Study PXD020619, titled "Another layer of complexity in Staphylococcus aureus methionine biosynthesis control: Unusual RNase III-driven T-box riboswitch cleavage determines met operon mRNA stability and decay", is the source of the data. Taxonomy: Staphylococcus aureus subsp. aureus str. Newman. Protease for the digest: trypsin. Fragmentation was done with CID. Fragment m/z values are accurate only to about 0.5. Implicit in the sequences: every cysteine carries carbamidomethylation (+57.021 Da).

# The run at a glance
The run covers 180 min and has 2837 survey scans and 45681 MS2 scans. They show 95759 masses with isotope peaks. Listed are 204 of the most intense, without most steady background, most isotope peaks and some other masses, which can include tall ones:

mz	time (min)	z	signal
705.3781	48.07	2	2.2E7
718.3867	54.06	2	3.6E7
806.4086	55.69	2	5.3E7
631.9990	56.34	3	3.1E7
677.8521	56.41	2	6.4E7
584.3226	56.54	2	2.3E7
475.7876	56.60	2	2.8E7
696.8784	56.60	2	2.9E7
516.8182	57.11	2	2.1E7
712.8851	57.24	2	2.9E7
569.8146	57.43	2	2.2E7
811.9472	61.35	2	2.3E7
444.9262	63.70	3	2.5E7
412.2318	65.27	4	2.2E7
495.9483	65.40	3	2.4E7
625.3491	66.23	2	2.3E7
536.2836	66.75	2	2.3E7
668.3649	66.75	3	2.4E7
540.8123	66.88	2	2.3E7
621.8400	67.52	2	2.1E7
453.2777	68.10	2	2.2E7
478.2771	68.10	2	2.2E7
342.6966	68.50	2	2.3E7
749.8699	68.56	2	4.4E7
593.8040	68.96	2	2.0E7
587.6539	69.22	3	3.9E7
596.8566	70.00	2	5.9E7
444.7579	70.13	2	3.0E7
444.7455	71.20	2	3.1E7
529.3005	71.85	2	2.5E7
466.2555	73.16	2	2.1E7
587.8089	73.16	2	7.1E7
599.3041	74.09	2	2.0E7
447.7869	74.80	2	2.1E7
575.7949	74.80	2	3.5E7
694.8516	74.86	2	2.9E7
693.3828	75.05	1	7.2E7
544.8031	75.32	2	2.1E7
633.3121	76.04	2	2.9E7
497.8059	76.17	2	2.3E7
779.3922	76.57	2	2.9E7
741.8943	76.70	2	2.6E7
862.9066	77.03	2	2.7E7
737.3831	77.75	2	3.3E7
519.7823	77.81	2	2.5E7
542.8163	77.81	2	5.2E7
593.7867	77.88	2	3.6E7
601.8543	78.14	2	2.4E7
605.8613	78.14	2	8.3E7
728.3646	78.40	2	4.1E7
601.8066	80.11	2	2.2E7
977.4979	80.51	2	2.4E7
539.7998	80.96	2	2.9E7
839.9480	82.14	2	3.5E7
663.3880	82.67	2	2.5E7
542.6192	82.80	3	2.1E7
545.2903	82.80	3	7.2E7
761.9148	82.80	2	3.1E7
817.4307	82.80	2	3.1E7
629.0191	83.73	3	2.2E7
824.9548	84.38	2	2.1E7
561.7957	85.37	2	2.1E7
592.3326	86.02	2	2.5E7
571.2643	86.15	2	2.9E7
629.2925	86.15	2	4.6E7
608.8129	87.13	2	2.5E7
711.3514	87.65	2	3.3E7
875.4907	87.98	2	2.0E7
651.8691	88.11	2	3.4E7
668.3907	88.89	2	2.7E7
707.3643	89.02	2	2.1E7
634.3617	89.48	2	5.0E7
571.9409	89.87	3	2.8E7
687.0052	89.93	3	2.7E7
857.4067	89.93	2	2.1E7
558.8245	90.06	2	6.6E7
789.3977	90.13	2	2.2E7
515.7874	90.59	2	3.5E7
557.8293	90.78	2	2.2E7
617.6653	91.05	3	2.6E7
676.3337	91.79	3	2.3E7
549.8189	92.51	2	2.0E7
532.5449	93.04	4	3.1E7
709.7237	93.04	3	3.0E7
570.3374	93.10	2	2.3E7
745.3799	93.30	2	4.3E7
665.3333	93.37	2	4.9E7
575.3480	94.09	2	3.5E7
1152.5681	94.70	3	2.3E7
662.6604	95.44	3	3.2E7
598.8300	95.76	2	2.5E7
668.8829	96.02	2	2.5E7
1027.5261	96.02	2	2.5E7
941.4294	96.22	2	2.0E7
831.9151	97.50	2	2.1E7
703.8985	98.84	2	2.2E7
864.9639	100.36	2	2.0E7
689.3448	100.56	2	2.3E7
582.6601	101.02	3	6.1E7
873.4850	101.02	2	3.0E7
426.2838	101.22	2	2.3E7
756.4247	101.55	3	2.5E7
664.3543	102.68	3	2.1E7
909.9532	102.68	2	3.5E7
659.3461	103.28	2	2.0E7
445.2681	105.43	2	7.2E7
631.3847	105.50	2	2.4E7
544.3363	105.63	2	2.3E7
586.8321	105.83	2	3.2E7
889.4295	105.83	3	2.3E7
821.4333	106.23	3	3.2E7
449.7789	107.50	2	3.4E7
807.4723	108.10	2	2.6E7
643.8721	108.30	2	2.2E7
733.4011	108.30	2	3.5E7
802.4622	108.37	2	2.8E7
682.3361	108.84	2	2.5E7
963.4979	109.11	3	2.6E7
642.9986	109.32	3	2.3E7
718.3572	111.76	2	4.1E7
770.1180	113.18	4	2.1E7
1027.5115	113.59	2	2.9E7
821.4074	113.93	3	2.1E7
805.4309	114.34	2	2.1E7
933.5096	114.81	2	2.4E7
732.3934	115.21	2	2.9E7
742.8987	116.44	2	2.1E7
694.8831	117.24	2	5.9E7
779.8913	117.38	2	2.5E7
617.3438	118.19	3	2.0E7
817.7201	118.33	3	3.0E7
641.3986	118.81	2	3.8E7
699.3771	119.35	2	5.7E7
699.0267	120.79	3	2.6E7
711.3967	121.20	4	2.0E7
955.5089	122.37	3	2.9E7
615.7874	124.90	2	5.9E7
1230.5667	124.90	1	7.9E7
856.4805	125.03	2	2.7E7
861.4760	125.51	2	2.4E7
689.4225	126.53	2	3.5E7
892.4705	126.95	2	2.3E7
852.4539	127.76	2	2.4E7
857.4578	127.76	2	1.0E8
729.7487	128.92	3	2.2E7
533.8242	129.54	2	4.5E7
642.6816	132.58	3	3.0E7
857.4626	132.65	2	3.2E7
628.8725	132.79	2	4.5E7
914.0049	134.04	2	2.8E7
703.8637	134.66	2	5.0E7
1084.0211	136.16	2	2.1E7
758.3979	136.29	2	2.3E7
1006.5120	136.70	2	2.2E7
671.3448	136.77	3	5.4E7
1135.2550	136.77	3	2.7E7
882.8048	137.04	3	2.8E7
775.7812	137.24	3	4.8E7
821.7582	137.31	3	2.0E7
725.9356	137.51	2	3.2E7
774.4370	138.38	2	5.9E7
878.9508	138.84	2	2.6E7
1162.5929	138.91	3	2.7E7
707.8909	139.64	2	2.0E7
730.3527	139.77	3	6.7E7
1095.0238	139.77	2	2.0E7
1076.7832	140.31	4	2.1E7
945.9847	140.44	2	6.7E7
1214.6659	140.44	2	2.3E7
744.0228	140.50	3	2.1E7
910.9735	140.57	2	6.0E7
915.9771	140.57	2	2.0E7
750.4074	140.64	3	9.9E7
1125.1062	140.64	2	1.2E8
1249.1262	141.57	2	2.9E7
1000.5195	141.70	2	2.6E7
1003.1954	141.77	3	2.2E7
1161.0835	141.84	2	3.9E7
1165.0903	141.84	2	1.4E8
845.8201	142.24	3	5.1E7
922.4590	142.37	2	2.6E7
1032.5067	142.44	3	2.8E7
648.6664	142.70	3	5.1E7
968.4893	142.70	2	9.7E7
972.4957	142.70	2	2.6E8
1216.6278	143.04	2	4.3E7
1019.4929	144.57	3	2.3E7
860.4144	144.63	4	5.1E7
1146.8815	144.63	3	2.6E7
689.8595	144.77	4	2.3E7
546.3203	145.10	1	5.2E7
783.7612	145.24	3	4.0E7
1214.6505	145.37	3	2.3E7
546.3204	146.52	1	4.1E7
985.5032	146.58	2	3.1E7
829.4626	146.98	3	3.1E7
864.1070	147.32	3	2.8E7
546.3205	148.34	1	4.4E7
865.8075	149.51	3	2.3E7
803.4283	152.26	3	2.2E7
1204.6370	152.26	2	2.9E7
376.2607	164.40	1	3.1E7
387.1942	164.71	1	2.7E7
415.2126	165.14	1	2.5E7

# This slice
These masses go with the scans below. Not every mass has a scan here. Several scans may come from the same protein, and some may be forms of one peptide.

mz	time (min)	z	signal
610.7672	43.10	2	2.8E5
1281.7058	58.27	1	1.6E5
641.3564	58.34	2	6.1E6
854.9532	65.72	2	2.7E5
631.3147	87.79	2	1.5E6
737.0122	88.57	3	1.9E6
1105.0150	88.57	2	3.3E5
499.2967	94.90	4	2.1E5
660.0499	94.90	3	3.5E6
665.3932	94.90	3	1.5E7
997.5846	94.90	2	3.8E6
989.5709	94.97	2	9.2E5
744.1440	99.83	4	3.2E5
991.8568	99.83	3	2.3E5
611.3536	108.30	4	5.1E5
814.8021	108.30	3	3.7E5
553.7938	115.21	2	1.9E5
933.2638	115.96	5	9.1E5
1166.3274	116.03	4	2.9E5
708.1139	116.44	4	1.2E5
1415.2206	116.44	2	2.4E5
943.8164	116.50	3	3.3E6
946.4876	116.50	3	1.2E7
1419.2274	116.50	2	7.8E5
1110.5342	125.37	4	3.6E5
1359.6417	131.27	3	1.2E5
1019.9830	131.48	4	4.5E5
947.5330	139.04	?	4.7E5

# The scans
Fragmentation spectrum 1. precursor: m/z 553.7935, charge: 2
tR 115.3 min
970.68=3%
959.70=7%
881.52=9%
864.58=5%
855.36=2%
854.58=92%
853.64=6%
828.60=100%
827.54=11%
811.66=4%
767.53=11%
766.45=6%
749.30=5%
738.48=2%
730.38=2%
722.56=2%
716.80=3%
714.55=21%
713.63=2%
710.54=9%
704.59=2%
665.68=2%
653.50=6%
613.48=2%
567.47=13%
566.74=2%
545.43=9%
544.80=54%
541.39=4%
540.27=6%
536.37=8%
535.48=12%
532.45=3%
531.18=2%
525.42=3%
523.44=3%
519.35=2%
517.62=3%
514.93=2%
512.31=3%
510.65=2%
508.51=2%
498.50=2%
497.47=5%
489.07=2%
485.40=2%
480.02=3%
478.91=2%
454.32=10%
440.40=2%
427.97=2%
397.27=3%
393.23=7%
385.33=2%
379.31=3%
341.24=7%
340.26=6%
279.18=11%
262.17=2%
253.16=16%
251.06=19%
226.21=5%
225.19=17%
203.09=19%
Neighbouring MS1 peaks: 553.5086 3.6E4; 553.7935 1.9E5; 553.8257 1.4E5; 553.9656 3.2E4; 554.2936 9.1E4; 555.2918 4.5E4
Assigned peaks:
226.21	y2 +AK[Label:13C(6)15N(2)]
341.24	y3 +D
454.32	y4 +L
567.47	y5 +L
714.55	y6 +F
828.60	y7 +N
959.70	y8 +M
279.18	b2 +FM
393.23	b3 +N
540.27	b4 +F
653.50	b5 +L
766.45	b6 +L
881.52	b7 +D
864.58	b7-NH3
251.06	a2
512.31	a4
544.80	prec-H2O²⁺
Top hit: FMNFLLDAK[Label:13C(6)15N(2)] (99%)

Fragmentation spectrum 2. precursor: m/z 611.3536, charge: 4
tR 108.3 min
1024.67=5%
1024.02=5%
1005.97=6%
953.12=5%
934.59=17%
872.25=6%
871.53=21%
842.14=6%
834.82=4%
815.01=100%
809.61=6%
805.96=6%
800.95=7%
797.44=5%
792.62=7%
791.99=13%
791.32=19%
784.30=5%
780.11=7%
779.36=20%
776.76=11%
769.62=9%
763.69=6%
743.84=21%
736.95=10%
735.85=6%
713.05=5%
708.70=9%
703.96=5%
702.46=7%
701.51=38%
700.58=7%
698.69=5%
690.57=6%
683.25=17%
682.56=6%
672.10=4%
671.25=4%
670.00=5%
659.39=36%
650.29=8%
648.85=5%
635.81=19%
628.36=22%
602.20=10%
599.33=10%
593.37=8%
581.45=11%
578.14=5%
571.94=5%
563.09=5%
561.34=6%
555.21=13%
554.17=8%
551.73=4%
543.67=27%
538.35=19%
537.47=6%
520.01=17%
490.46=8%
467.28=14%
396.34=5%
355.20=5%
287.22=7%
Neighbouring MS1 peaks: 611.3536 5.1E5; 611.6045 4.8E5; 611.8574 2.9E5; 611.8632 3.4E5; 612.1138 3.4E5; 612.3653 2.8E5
Assigned peaks:
396.34	y3 +IQK[Label:13C(6)15N(2)]
467.28	y4 +A
538.35	y5 +A
701.51	y6 +Y
602.20	b5
628.36	b12²⁺
743.84	b15²⁺ +SSG
779.36	b16²⁺ +A
815.01	b17²⁺ +A
871.53	b18²⁺ +I
581.45	b18³⁺
953.12	b19²⁺ +Y
635.81	b19³⁺
659.39	b20³⁺ +A
1024.02	b21²⁺ +A
797.44	y7-NH3
543.67	b10²⁺ or b17³⁺
683.25	b21³⁺ or y6-H2O
702.46	y6 M+1
Top hit: R[Label:13C(6)15N(4)]VAK[Label:13C(6)15N(2)]EEGILAGISSGAAIYAAIQK[Label:13C(6)15N(2)] (99%)

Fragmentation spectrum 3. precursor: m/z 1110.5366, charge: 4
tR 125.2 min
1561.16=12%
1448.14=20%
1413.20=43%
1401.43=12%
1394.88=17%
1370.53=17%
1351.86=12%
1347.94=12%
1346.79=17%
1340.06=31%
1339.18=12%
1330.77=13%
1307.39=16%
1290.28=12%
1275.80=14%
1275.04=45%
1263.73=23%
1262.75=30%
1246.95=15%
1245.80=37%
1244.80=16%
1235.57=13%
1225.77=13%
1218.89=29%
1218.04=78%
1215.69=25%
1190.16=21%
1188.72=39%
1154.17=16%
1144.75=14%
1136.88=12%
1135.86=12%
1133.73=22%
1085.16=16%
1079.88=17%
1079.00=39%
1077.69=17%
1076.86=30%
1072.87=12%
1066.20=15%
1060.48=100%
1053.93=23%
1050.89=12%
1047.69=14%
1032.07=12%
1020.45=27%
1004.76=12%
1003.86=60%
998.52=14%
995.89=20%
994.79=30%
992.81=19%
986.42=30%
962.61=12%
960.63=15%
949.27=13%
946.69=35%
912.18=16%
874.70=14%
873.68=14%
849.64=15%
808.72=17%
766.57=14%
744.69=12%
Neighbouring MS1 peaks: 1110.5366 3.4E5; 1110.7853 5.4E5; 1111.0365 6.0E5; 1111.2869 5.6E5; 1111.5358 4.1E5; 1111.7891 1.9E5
Assigned peaks:
849.64	y7
962.61	y8 +L
1188.72	y10 +PE
1245.80	y11 +G
1346.79	y12 +T
1561.16	y14 +LT
1076.86	y19²⁺
1218.04	y22²⁺ +PAN
1275.04	y23²⁺ +N
1339.18	y24²⁺ +E
766.57	b6
986.42	b8 +GY
1262.75	b10 +FE
744.69	b12²⁺ +PQ
808.72	b13²⁺ +Q
946.69	b15²⁺ +FE
1003.86	b16²⁺ +N
1144.75	b19²⁺ +PAN
1307.39	b22²⁺ +PEV
1244.80	b10-H2O
1133.73	b9 or y20²⁺
1246.95	y11 M+1
1263.73	b10 M+1
1347.94	y12 M+1
Top hit: ELKEEHGYFEPQQFENPANPEVHELTTGPELLQQFEGK (99%)

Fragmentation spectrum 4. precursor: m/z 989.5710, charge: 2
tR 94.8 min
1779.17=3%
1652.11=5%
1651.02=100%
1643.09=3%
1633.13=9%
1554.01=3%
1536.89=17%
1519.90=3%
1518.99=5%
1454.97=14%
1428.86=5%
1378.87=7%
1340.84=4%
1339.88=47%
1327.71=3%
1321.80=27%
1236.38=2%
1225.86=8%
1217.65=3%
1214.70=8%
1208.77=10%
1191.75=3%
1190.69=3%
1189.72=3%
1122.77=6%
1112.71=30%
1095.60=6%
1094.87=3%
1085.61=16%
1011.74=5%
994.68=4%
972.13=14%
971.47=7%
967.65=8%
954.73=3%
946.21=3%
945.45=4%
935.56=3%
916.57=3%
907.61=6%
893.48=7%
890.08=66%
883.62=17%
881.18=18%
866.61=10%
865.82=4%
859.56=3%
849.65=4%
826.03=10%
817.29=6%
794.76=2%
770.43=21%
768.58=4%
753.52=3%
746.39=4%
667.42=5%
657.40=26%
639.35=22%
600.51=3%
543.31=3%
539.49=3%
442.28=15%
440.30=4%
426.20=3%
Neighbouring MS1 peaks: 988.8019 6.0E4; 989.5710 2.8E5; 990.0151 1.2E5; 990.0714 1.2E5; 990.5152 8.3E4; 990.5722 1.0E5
Assigned peaks:
442.28	y4
543.31	y5 +T
600.51	y6 +G
657.40	y7 +G
770.43	y8 +I
883.62	y9 +I
1011.74	y10 +Q
1112.71	y11 +T
1225.86	y12 +I
1339.88	y13 +N
1454.97	y14 +D
1554.01	y15 +V
1651.02	y16 +P
826.03	y16²⁺
1779.17	y17 +K
890.08	y17²⁺
639.35	b6
967.65	b9 +NIT
1095.60	b10 +Q
1208.77	b11 +I
1321.80	b12 +I
1378.87	b13 +G
1536.89	b15 +GT
994.68	y10-NH3
1094.87	y11-H2O
881.18	y17-H2O²⁺
849.65	b8-NH3
1191.75	b11-NH3
1518.99	b15-H2O
866.61	b8 or y9-NH3
1340.84	y13 M+1
1652.11	y16 M+1
Top hit: AQKPVDNITQIIGGTPVVK (99%)

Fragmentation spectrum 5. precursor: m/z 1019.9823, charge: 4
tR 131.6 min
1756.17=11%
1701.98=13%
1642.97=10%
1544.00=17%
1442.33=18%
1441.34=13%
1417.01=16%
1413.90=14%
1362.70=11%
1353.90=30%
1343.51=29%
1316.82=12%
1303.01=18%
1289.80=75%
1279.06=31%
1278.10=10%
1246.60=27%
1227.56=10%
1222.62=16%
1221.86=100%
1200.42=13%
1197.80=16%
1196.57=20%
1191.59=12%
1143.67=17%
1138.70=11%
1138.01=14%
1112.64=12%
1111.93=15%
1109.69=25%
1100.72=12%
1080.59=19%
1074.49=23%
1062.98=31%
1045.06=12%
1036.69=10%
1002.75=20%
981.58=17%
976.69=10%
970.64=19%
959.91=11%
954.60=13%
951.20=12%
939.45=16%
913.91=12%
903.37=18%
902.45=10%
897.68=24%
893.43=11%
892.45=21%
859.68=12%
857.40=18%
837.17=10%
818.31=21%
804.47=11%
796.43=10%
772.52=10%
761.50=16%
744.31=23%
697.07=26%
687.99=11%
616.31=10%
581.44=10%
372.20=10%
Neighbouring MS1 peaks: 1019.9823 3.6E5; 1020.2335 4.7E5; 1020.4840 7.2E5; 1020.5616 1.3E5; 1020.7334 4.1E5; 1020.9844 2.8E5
Assigned peaks:
616.31	y5
744.31	y6 +Q
857.40	y7 +L
970.64	y8 +L
1196.57	y10 +PE
1080.59	y19²⁺
1138.01	y20²⁺ +N
1221.86	y22²⁺ +PA
1279.06	y23²⁺ +N
1343.51	y24²⁺ +E
1417.01	y25²⁺ +F
1062.98	y28³⁺ +PQQ
1316.82	y34³⁺
892.45	b7
761.50	b12²⁺
818.31	b13²⁺ +N
902.45	b15²⁺ +PA
837.17	b21³⁺
1441.34	b25²⁺
1036.69	b27³⁺ +PE
893.43	b7 M+1
Top hit: EEHGYFEPQQFENPANPEVHELTTGPELLQQFEGK[Label:13C(6)15N(2)] (99%)

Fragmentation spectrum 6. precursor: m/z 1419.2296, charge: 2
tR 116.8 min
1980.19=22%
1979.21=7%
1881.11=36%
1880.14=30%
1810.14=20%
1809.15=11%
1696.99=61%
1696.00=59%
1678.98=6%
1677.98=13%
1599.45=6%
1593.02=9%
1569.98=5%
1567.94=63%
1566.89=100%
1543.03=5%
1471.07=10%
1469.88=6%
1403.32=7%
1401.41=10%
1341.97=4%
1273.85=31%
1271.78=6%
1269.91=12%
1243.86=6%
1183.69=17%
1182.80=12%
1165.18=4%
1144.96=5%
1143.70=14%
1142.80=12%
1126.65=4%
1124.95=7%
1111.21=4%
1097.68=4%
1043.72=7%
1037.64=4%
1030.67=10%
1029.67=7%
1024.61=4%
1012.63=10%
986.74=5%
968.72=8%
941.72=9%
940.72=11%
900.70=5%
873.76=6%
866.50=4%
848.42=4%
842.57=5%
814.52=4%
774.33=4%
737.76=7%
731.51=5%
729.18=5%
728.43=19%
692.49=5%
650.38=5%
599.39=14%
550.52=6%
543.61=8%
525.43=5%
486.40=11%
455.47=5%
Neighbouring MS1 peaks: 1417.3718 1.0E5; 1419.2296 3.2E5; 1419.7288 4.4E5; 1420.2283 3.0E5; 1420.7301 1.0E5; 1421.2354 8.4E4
Assigned peaks:
543.61	y5
873.76	y9
986.74	y10 +L
1182.80	y12 +PV
1269.91	y13 +S
1566.89	y16 +PEA
1696.00	y17 +E
1809.15	y18 +I
1880.14	y19 +A
1979.21	y20 +V
1111.21	y22²⁺ +EI
1029.67	b9
1142.80	b10 +I
1271.78	b11 +E
525.43	y5-H2O
968.72	y10-H2O
1677.98	y17-H2O
486.40	b4-H2O
599.39	b5-H2O
728.43	b6-H2O
842.57	b7-NH3
1012.63	b9-NH3
1243.86	a11
940.72	b8-H2O or y19²⁺
1567.94	y16 M+1
1696.99	y17 M+1
1881.11	y19 M+1
Top hit: EYPNIEIVAIEPEASPVLSGGEPGPHK[Label:13C(6)15N(2)] (99%)

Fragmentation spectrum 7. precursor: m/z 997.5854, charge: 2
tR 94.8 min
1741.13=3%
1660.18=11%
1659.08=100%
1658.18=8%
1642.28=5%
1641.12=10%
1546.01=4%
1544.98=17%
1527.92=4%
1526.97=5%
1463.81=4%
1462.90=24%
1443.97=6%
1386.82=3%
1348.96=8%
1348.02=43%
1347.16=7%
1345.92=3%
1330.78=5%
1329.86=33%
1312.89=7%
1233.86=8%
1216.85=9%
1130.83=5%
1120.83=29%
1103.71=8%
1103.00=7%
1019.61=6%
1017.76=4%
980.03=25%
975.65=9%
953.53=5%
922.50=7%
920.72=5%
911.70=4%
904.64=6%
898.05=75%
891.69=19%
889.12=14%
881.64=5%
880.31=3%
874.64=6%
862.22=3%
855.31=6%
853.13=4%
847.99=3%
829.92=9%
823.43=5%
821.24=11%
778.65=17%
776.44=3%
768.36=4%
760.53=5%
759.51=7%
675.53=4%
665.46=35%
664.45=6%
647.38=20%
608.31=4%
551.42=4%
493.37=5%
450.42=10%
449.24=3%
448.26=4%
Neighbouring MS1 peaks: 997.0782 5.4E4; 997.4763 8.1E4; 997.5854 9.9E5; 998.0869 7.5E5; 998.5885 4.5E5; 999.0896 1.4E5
Assigned peaks:
450.42	y4
551.42	y5 +T
665.46	y7 +GG
778.65	y8 +I
891.69	y9 +I
1019.61	y10 +Q
1120.83	y11 +T
1233.86	y12 +I
1348.02	y13 +N
1462.90	y14 +D
1659.08	y16 +PV
829.92	y16²⁺
898.05	y17²⁺ +K[Label:13C(6)15N(2)]
647.38	b6
975.65	b9 +NIT
1103.71	b10 +Q
1329.86	b12 +II
1386.82	b13 +G
1443.97	b14 +G
1544.98	b15 +T
1741.13	b17 +PV
1641.12	y16-H2O
821.24	y16-H2O²⁺
889.12	y17-H2O²⁺
1312.89	b12-NH3
1526.97	b15-H2O
1216.85	b11 or y12-NH3
1330.78	b12 M+1
1348.96	y13 M+1
1463.81	y14 M+1
1546.01	b15 M+1
1642.28	y16-H2O M+1
1660.18	y16 M+1
Top hit: AQK[Label:13C(6)15N(2)]PVDNITQIIGGTPVVK[Label:13C(6)15N(2)] (99%)

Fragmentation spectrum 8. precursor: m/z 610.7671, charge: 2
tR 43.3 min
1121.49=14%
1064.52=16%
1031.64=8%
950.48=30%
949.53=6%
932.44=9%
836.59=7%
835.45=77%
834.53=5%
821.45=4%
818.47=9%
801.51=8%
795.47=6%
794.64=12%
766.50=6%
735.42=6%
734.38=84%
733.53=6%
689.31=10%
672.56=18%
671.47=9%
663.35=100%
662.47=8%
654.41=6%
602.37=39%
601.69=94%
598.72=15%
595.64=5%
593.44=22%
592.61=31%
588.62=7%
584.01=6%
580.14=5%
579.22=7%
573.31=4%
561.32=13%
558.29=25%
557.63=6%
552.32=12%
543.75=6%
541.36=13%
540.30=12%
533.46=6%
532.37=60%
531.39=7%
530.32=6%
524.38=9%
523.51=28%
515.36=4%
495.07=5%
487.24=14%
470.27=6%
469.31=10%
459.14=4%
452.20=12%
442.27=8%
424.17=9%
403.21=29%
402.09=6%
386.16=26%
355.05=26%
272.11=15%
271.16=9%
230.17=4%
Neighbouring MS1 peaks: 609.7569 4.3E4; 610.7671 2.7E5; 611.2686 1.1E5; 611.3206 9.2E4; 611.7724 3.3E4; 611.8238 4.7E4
Assigned peaks:
272.11	y2 +SR[Label:13C(6)15N(4)]
403.21	y3 +M
532.37	y4 +E
663.35	y5 +M
734.38	y6 +A
835.45	y7 +T
950.48	y8 +D
1064.52	y9 +N
1121.49	y10 +G
561.32	y10²⁺
271.16	b3 +VGN
386.16	b4 +D
487.24	b5 +T
558.29	b6 +A
689.31	b7 +M
818.47	b8 +E
949.53	b9 +M
515.36	y4-NH3
552.32	y10-H2O²⁺
469.31	b5-H2O
540.30	b6-H2O
541.36	b6-NH3
530.32	a6
932.44	b9-NH3 or y8-H2O
601.69	prec-H2O²⁺
533.46	y4 M+1
735.42	y6 M+1
836.59	y7 M+1
Top hit: VGNDTAMEMSR[Label:13C(6)15N(4)] (99%)

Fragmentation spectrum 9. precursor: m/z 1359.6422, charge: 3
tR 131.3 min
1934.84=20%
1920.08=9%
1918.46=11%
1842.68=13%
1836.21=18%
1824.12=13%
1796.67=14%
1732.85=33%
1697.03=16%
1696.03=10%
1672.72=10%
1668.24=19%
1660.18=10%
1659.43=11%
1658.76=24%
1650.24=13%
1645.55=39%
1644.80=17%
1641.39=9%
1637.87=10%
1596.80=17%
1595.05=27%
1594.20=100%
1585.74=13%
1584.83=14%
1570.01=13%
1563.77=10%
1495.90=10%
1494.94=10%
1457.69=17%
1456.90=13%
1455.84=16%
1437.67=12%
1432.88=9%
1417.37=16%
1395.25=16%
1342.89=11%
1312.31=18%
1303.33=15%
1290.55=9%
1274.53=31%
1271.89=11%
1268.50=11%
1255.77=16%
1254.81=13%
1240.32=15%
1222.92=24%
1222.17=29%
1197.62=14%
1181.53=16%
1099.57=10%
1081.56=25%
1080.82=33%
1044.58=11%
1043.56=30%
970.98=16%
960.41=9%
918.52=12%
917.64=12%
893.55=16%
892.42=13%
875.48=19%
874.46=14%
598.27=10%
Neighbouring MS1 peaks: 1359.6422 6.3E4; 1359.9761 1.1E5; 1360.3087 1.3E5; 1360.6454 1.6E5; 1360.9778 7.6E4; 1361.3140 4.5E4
Assigned peaks:
1099.57	y9
1455.84	y13
1080.82	y19²⁺
892.42	b7
1732.85	b14
1081.56	y9-H2O
1437.67	y13-H2O
1181.53	b20-H2O²⁺
598.27	b5-H2O or y5-H2O
1456.90	y13 M+1
Top hit: EEHGYFEPQQFENPANPEVHELTTGPELLQQFEGK[Label:13C(6)15N(2)] (80%)

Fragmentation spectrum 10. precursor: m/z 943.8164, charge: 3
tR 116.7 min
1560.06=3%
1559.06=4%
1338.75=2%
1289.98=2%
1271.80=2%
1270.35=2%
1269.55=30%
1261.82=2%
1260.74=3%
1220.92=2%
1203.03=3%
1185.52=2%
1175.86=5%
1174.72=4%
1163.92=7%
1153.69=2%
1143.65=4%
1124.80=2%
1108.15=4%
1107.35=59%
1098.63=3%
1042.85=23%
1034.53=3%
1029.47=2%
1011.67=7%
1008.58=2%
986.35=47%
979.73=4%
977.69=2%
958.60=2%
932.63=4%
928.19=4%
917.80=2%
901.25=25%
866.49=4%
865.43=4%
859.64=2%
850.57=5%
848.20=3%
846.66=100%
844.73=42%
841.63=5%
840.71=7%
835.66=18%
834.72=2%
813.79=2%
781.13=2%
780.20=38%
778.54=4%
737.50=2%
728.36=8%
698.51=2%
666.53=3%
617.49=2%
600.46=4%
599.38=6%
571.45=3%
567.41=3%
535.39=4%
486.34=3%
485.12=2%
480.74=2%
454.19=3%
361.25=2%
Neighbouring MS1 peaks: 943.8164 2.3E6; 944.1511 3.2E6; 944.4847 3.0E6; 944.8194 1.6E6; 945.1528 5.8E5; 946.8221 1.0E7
Relative to scan 6, this peptide measures about 8.02 Da lighter. The peaks in common include that scan's b9 and b11. Shifted by that mass, divided by the ion's charge: scan 6's y5 to 535.39, y9 to 865.43, y12 to 1174.72, y16 to 1559.06, y22²⁺ to 1107.35.
Assigned peaks:
535.39	y5
778.54	y8 +GGE
865.43	y9 +S
1174.72	y12 +PVL
1559.06	y16
780.20	y16²⁺
844.73	y17²⁺ +E
901.25	y18²⁺ +I
986.35	y20²⁺ +VA
1042.85	y21²⁺ +I
1107.35	y22²⁺ +E
1163.92	y23²⁺ +I
1220.92	y24²⁺ +N
1269.55	y25²⁺ +P
846.66	y25³⁺
958.60	b8
1029.47	b9 +A
1271.80	b11 +IE
835.66	y17-H2O²⁺
486.34	b4-H2O
599.38	b5-H2O
728.36	b6-H2O
1011.67	b9-H2O
1124.80	b10-H2O
1560.06	y16 M+1
Top hit: EYPNIEIVAIEPEASPVLSGGEPGPHK (99%)

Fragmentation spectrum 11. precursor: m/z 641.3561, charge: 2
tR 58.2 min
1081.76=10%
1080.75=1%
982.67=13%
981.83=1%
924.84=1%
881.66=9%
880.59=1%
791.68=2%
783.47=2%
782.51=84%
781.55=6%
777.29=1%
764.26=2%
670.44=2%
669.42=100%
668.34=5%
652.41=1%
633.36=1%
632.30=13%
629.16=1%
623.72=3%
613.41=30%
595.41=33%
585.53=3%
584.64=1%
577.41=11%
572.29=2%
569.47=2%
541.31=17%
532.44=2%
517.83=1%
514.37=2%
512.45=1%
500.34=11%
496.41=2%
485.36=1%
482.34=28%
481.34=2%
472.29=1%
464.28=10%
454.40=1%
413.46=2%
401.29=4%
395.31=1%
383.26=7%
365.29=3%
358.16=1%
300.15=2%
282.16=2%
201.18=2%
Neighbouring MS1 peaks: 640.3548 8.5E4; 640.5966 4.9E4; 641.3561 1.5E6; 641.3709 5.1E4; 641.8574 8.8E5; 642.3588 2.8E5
Assigned peaks:
669.42	y6
782.51	y7 +L
881.66	y8 +V
982.67	y9 +T
1081.76	y10 +V
541.31	y10²⁺
300.15	b3 +TVV
401.29	b4 +T
500.34	b5 +V
613.41	b6 +L
532.44	y10-H2O²⁺
383.26	b4-H2O
482.34	b5-H2O
595.41	b6-H2O
585.53	a6
632.30	prec-H2O²⁺
670.44	y6 M+1
783.47	y7 M+1
Top hit: TVVTVLPSNGER[Label:13C(6)15N(4)] (99%)

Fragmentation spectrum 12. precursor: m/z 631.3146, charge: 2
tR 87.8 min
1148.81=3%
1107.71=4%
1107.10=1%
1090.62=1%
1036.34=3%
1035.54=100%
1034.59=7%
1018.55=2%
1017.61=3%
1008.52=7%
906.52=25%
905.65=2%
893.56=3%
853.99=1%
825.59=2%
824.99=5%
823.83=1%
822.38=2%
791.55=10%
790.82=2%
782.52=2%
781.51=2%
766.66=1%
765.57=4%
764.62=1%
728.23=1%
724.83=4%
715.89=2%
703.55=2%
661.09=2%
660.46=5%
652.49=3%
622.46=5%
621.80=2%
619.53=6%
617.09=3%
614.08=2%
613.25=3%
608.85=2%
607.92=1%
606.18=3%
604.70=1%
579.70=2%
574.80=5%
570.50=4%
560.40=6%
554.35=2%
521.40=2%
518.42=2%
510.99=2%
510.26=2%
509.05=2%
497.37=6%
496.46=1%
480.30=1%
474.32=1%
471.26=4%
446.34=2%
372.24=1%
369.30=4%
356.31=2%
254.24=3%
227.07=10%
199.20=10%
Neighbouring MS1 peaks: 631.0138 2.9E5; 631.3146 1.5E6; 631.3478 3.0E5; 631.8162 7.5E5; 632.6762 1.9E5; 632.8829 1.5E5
Assigned peaks:
254.24	y2 +VK[Label:13C(6)15N(2)]
369.30	y3 +D
497.37	y4 +Q
791.55	y6 +YM
906.52	y7 +D
1035.54	y8 +E
518.42	y8²⁺
1148.81	y9 +I
227.07	b2 +LI
356.31	b3 +E
471.26	b4 +D
765.57	b6 +YM
893.56	b7 +Q
1008.52	b8 +D
1107.71	b9 +V
1017.61	y8-H2O
199.20	a2
622.46	prec-H2O²⁺
766.66	b6 M+1
1036.34	y8 M+1
Top hit: LIEDYMQDVK[Label:13C(6)15N(2)] (99%)

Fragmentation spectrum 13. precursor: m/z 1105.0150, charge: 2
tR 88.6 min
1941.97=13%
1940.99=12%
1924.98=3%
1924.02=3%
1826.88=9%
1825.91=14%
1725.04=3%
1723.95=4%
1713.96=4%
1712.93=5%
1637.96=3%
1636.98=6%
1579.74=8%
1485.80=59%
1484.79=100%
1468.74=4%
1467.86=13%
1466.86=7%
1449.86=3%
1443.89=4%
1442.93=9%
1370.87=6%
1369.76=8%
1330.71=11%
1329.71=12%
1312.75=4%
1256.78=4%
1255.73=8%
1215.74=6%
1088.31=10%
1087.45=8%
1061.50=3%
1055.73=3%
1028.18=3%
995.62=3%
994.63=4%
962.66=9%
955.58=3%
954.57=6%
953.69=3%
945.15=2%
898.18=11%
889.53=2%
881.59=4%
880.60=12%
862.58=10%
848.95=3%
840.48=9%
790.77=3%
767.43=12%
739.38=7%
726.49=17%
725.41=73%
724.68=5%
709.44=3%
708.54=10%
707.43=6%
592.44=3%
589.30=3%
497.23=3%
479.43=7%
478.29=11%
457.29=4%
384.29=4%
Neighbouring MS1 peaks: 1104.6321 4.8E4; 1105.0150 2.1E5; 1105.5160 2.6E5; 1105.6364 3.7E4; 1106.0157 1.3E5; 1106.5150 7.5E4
Assigned peaks:
384.29	y3 +DNK[Label:13C(6)15N(2)]
725.41	y6 +PMI
840.48	y7 +D
954.57	y8 +N
1215.74	y10 +NF
1329.71	y11 +N
1442.93	y12 +L
1579.74	y13 +H
1636.98	y14 +G
1723.95	y15 +S
898.18	y16²⁺ +A
962.66	y17²⁺ +E
1055.73	y18²⁺ +W
767.43	b7
880.60	b8 +L
994.63	b9 +N
1255.73	b11 +NF
1369.76	b12 +N
1484.79	b13 +D
1712.93	b15 +PM
1825.91	b16 +I
1940.99	b17 +D
707.43	y6-H2O
708.54	y6-NH3
1312.75	y11-NH3
953.69	y17-H2O²⁺
1466.86	b13-H2O
1467.86	b13-NH3
739.38	a7
862.58	b8-H2O or y15²⁺
709.44	y6-NH3 M+1
726.49	y6 M+1
881.59	b8 M+1
955.58	y8 M+1
1256.78	b11 M+1
1330.71	y11 M+1
1370.87	b12 M+1
1443.89	y12 M+1
1468.74	b13-NH3 M+1
1485.80	b13 M+1
1637.96	y14 M+1
1713.96	b15 M+1
1725.04	y15 M+1
1826.88	b16 M+1
1941.97	b17 M+1
Top hit: VWEASGHLNNFNDPMIDNK[Label:13C(6)15N(2)] (99%)

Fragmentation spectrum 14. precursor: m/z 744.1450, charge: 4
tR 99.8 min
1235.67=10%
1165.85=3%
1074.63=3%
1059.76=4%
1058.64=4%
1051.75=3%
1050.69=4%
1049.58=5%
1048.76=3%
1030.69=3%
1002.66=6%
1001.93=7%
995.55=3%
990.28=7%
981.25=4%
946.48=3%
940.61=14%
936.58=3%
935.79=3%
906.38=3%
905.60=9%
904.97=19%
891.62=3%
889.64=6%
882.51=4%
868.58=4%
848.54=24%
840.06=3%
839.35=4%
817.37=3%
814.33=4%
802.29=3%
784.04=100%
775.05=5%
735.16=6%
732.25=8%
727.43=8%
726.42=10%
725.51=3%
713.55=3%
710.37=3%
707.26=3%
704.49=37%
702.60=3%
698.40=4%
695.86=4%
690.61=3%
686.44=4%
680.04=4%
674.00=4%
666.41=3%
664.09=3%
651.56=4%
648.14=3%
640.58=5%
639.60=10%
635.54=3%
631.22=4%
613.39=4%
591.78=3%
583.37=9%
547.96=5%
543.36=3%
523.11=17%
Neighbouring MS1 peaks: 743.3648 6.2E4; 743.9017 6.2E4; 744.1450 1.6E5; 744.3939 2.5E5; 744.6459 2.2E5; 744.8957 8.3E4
Assigned peaks:
784.04	y16²⁺
523.11	y16³⁺
848.54	y17²⁺ +E
904.97	y18²⁺ +I
882.51	b7
995.55	b8 +I
583.37	b10²⁺ +VA
704.49	b12²⁺ +IE
726.42	y15-H2O²⁺
940.61	y19²⁺ or b27³⁺
Top hit: K[Label:13C(6)15N(2)]EYPNIEIVAIEPEASPVLSGGEPGPHK[Label:13C(6)15N(2)] (99%)

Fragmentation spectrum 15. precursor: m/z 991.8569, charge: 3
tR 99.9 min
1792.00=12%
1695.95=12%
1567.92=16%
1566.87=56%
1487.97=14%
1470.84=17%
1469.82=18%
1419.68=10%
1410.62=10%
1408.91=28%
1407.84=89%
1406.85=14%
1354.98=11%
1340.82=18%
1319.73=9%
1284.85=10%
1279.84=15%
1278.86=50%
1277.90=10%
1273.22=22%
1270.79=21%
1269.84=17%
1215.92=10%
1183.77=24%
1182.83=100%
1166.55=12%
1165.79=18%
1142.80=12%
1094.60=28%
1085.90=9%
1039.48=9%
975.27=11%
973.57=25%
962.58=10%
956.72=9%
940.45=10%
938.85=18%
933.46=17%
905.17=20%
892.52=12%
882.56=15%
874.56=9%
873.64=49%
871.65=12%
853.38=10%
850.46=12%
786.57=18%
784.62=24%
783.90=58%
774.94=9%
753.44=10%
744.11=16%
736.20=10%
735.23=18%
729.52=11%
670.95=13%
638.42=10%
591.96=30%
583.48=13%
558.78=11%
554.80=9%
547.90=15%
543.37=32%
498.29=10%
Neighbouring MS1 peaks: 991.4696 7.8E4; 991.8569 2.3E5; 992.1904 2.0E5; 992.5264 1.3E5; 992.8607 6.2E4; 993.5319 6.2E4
The same neutral mass as scan 14, at another charge and at about the same time. Shared peaks include that scan's b7, b10²⁺, y16²⁺ and y18²⁺.
Assigned peaks:
543.37	y5
729.52	y7 +GE
786.57	y8 +G
873.64	y9 +S
1182.83	y12 +PVL
591.96	y12²⁺
1269.84	y13 +S
1340.82	y14 +A
670.95	y14²⁺
1469.82	y15 +E
1566.87	y16 +P
783.90	y16²⁺
1695.95	y17 +E
905.17	y18²⁺ +I
1273.22	y25²⁺
1354.98	y26²⁺ +Y
1419.68	y27²⁺ +E
753.44	b6
882.56	b7 +E
547.90	b9²⁺ +IV
1165.79	b10 +A
583.48	b10²⁺
1278.86	b11 +I
1407.84	b12 +E
853.38	b15²⁺ +PEA
1792.00	b16 +S
1487.97	b13-NH3
1142.80	b22-H2O²⁺
498.29	b8²⁺ or a4
1085.90	b20-H2O²⁺ or y11
1094.60	b9 or b20²⁺
1410.62	b27²⁺ or y27-H2O²⁺
874.56	y9 M+1
1183.77	y12 M+1
1279.84	b11 M+1
1408.91	b12 M+1
1470.84	y15 M+1
1567.92	y16 M+1
Top hit: K[Label:13C(6)15N(2)]EYPNIEIVAIEPEASPVLSGGEPGPHK[Label:13C(6)15N(2)] (99%)

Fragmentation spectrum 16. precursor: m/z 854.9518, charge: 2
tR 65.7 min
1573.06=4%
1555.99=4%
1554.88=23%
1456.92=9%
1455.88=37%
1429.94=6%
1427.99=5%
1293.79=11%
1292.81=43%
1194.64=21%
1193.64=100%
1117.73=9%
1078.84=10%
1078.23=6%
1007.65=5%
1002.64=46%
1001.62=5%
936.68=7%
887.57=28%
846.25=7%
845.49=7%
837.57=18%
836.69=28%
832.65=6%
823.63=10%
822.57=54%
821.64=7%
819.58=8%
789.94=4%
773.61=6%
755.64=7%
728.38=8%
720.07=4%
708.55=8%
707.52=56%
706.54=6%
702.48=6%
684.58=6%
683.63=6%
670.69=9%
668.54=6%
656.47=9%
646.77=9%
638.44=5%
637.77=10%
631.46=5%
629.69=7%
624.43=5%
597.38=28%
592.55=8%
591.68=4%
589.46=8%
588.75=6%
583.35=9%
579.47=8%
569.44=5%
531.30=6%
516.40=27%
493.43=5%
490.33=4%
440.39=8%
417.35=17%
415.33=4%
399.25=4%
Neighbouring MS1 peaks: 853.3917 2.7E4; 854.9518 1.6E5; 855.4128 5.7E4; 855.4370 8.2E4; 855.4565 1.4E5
Assigned peaks:
417.35	y3 +YVK[Label:13C(6)15N(2)]
516.40	y4 +V
631.46	y5 +D
702.48	y6 +A
773.61	y7 +A
887.57	y8 +N
1002.64	y9 +D
1117.73	y10 +D
1429.94	y13 +NVV
493.43	b4
592.55	b5 +V
707.52	b6 +D
822.57	b7 +D
936.68	b8 +N
1007.65	b9 +A
1078.84	b10 +A
1193.64	b11 +D
597.38	b11²⁺
1292.81	b12 +V
1455.88	b13 +Y
728.38	b13²⁺
1554.88	b14 +V
755.64	y7-H2O
708.55	b6 M+1
823.63	b7 M+1
1194.64	b11 M+1
1293.79	b12 M+1
1456.92	b13 M+1
1555.99	b14 M+1
Top hit: LR[Label:13C(6)15N(4)]NVVDDNAADVYVK[Label:13C(6)15N(2)] (99%)

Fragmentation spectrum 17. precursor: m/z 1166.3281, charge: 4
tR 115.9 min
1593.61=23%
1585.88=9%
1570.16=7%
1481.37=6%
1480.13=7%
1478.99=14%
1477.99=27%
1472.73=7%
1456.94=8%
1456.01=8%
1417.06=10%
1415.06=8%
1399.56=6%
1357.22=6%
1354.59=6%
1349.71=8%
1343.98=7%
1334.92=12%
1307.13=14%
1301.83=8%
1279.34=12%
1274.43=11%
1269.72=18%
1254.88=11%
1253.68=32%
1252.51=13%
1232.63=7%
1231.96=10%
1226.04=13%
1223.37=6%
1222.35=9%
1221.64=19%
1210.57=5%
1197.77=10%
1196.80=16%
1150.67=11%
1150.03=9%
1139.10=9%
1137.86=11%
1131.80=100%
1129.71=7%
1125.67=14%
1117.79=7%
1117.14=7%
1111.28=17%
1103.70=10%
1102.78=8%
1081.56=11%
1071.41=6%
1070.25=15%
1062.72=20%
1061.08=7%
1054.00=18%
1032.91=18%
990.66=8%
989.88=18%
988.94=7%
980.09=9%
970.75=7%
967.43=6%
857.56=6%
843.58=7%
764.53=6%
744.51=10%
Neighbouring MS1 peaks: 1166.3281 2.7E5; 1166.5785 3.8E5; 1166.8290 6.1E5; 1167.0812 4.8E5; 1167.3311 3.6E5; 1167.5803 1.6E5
Relative to scan 5, this peptide measures about 585.38 Da heavier. The peaks in common include scan 5's y6, y7, y8, y10, y20²⁺, y22²⁺ and y25²⁺. Moved by the same mass, divided by the ion's charge: that scan's b7 to 1477.99 (b12 here), b13²⁺ to 1111.28 (b18²⁺ here), b27³⁺ to 1231.96 (b32³⁺ here).
Assigned peaks:
744.51	y6
857.56	y7 +L
970.75	y8 +L
1196.80	y10 +PE
1253.68	y11 +G
1456.01	y13 +TT
1137.86	y20²⁺
1221.64	y22²⁺ +PA
1417.06	y25²⁺ +FEN
1593.61	y28²⁺ +PQQ
1477.99	b12
989.88	b16²⁺
1111.28	b18²⁺ +EN
1252.51	b21²⁺ +PAN
1415.06	b24²⁺ +PEV
1070.25	b27³⁺ +HEL
1231.96	b32³⁺
1269.72	b33³⁺ or y23-H2O²⁺
1197.77	y10 M+1
1456.94	y13 M+1
1478.99	b12 M+1
Top hit: AK[Label:13C(6)15N(2)]ELK[Label:13C(6)15N(2)]EEHGYFEPQQFENPANPEVHELTTGPELLQQFEGK[Label:13C(6)15N(2)] (90%)

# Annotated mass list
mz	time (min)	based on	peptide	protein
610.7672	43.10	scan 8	VGNDTAMEMSR[Label:13C(6)15N(4)]	cysK
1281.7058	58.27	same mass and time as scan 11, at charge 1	TVVTVLPSNGER[Label:13C(6)15N(4)]	cysK
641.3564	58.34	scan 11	TVVTVLPSNGER[Label:13C(6)15N(4)]	cysK
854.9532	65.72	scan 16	LR[Label:13C(6)15N(4)]NVVDDNAADVYVK[Label:13C(6)15N(2)]	cysK
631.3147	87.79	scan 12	LIEDYMQDVK[Label:13C(6)15N(2)]	glyQS
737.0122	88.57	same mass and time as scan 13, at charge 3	VWEASGHLNNFNDPMIDNK[Label:13C(6)15N(2)]	glyQS
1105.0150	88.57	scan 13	VWEASGHLNNFNDPMIDNK[Label:13C(6)15N(2)]	glyQS
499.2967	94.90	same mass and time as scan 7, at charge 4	AQK[Label:13C(6)15N(2)]PVDNITQIIGGTPVVK[Label:13C(6)15N(2)]	cysK
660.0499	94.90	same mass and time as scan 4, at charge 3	AQKPVDNITQIIGGTPVVK	cysK
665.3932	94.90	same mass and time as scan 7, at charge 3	AQK[Label:13C(6)15N(2)]PVDNITQIIGGTPVVK[Label:13C(6)15N(2)]	cysK
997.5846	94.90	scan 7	AQK[Label:13C(6)15N(2)]PVDNITQIIGGTPVVK[Label:13C(6)15N(2)]	cysK
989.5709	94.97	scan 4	AQKPVDNITQIIGGTPVVK	cysK
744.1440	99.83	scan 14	K[Label:13C(6)15N(2)]EYPNIEIVAIEPEASPVLSGGEPGPHK[Label:13C(6)15N(2)]	cysK
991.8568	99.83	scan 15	K[Label:13C(6)15N(2)]EYPNIEIVAIEPEASPVLSGGEPGPHK[Label:13C(6)15N(2)]	cysK
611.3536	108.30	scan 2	R[Label:13C(6)15N(4)]VAK[Label:13C(6)15N(2)]EEGILAGISSGAAIYAAIQK[Label:13C(6)15N(2)]	cysK
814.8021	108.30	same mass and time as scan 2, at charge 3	R[Label:13C(6)15N(4)]VAK[Label:13C(6)15N(2)]EEGILAGISSGAAIYAAIQK[Label:13C(6)15N(2)]	cysK
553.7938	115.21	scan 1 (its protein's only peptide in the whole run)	FMNFLLDAK[Label:13C(6)15N(2)]	Spermidine/putrescine ABC transporter, binding protein (A0A0H3K802) (rests on one peptide)
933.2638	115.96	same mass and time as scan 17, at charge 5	AK[Label:13C(6)15N(2)]ELK[Label:13C(6)15N(2)]EEHGYFEPQQFENPANPEVHELTTGPELLQQFEGK[Label:13C(6)15N(2)]	cysK
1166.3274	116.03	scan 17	AK[Label:13C(6)15N(2)]ELK[Label:13C(6)15N(2)]EEHGYFEPQQFENPANPEVHELTTGPELLQQFEGK[Label:13C(6)15N(2)]	cysK
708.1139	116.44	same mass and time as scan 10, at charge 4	EYPNIEIVAIEPEASPVLSGGEPGPHK	cysK
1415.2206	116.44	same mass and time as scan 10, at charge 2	EYPNIEIVAIEPEASPVLSGGEPGPHK	cysK
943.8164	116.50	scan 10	EYPNIEIVAIEPEASPVLSGGEPGPHK	cysK
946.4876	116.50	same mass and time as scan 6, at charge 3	EYPNIEIVAIEPEASPVLSGGEPGPHK[Label:13C(6)15N(2)]	cysK
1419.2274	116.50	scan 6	EYPNIEIVAIEPEASPVLSGGEPGPHK[Label:13C(6)15N(2)]	cysK
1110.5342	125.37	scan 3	ELKEEHGYFEPQQFENPANPEVHELTTGPELLQQFEGK	cysK
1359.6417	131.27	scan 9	EEHGYFEPQQFENPANPEVHELTTGPELLQQFEGK[Label:13C(6)15N(2)] (uncertain)	cysK, if the peptide is right
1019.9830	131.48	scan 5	EEHGYFEPQQFENPANPEVHELTTGPELLQQFEGK[Label:13C(6)15N(2)]	cysK
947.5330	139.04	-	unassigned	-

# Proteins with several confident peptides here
- Scans 2, 3, 4, 5, 6, 7, 8, 10, 11, 14, 15, 16 and 17: 10 peptides of Cysteine synthase (cysK, P63870). These scans cover residues 2-35, 131-170, 194-221, 245-279 and 288-299 of its 310 residues. Scan 9 may belong here too.
- Scans 12 and 13: 2 peptides of Glycine--tRNA ligase (glyQS, A6QHA8). These scans cover residues 73-91 and 102-111 of its 463 residues.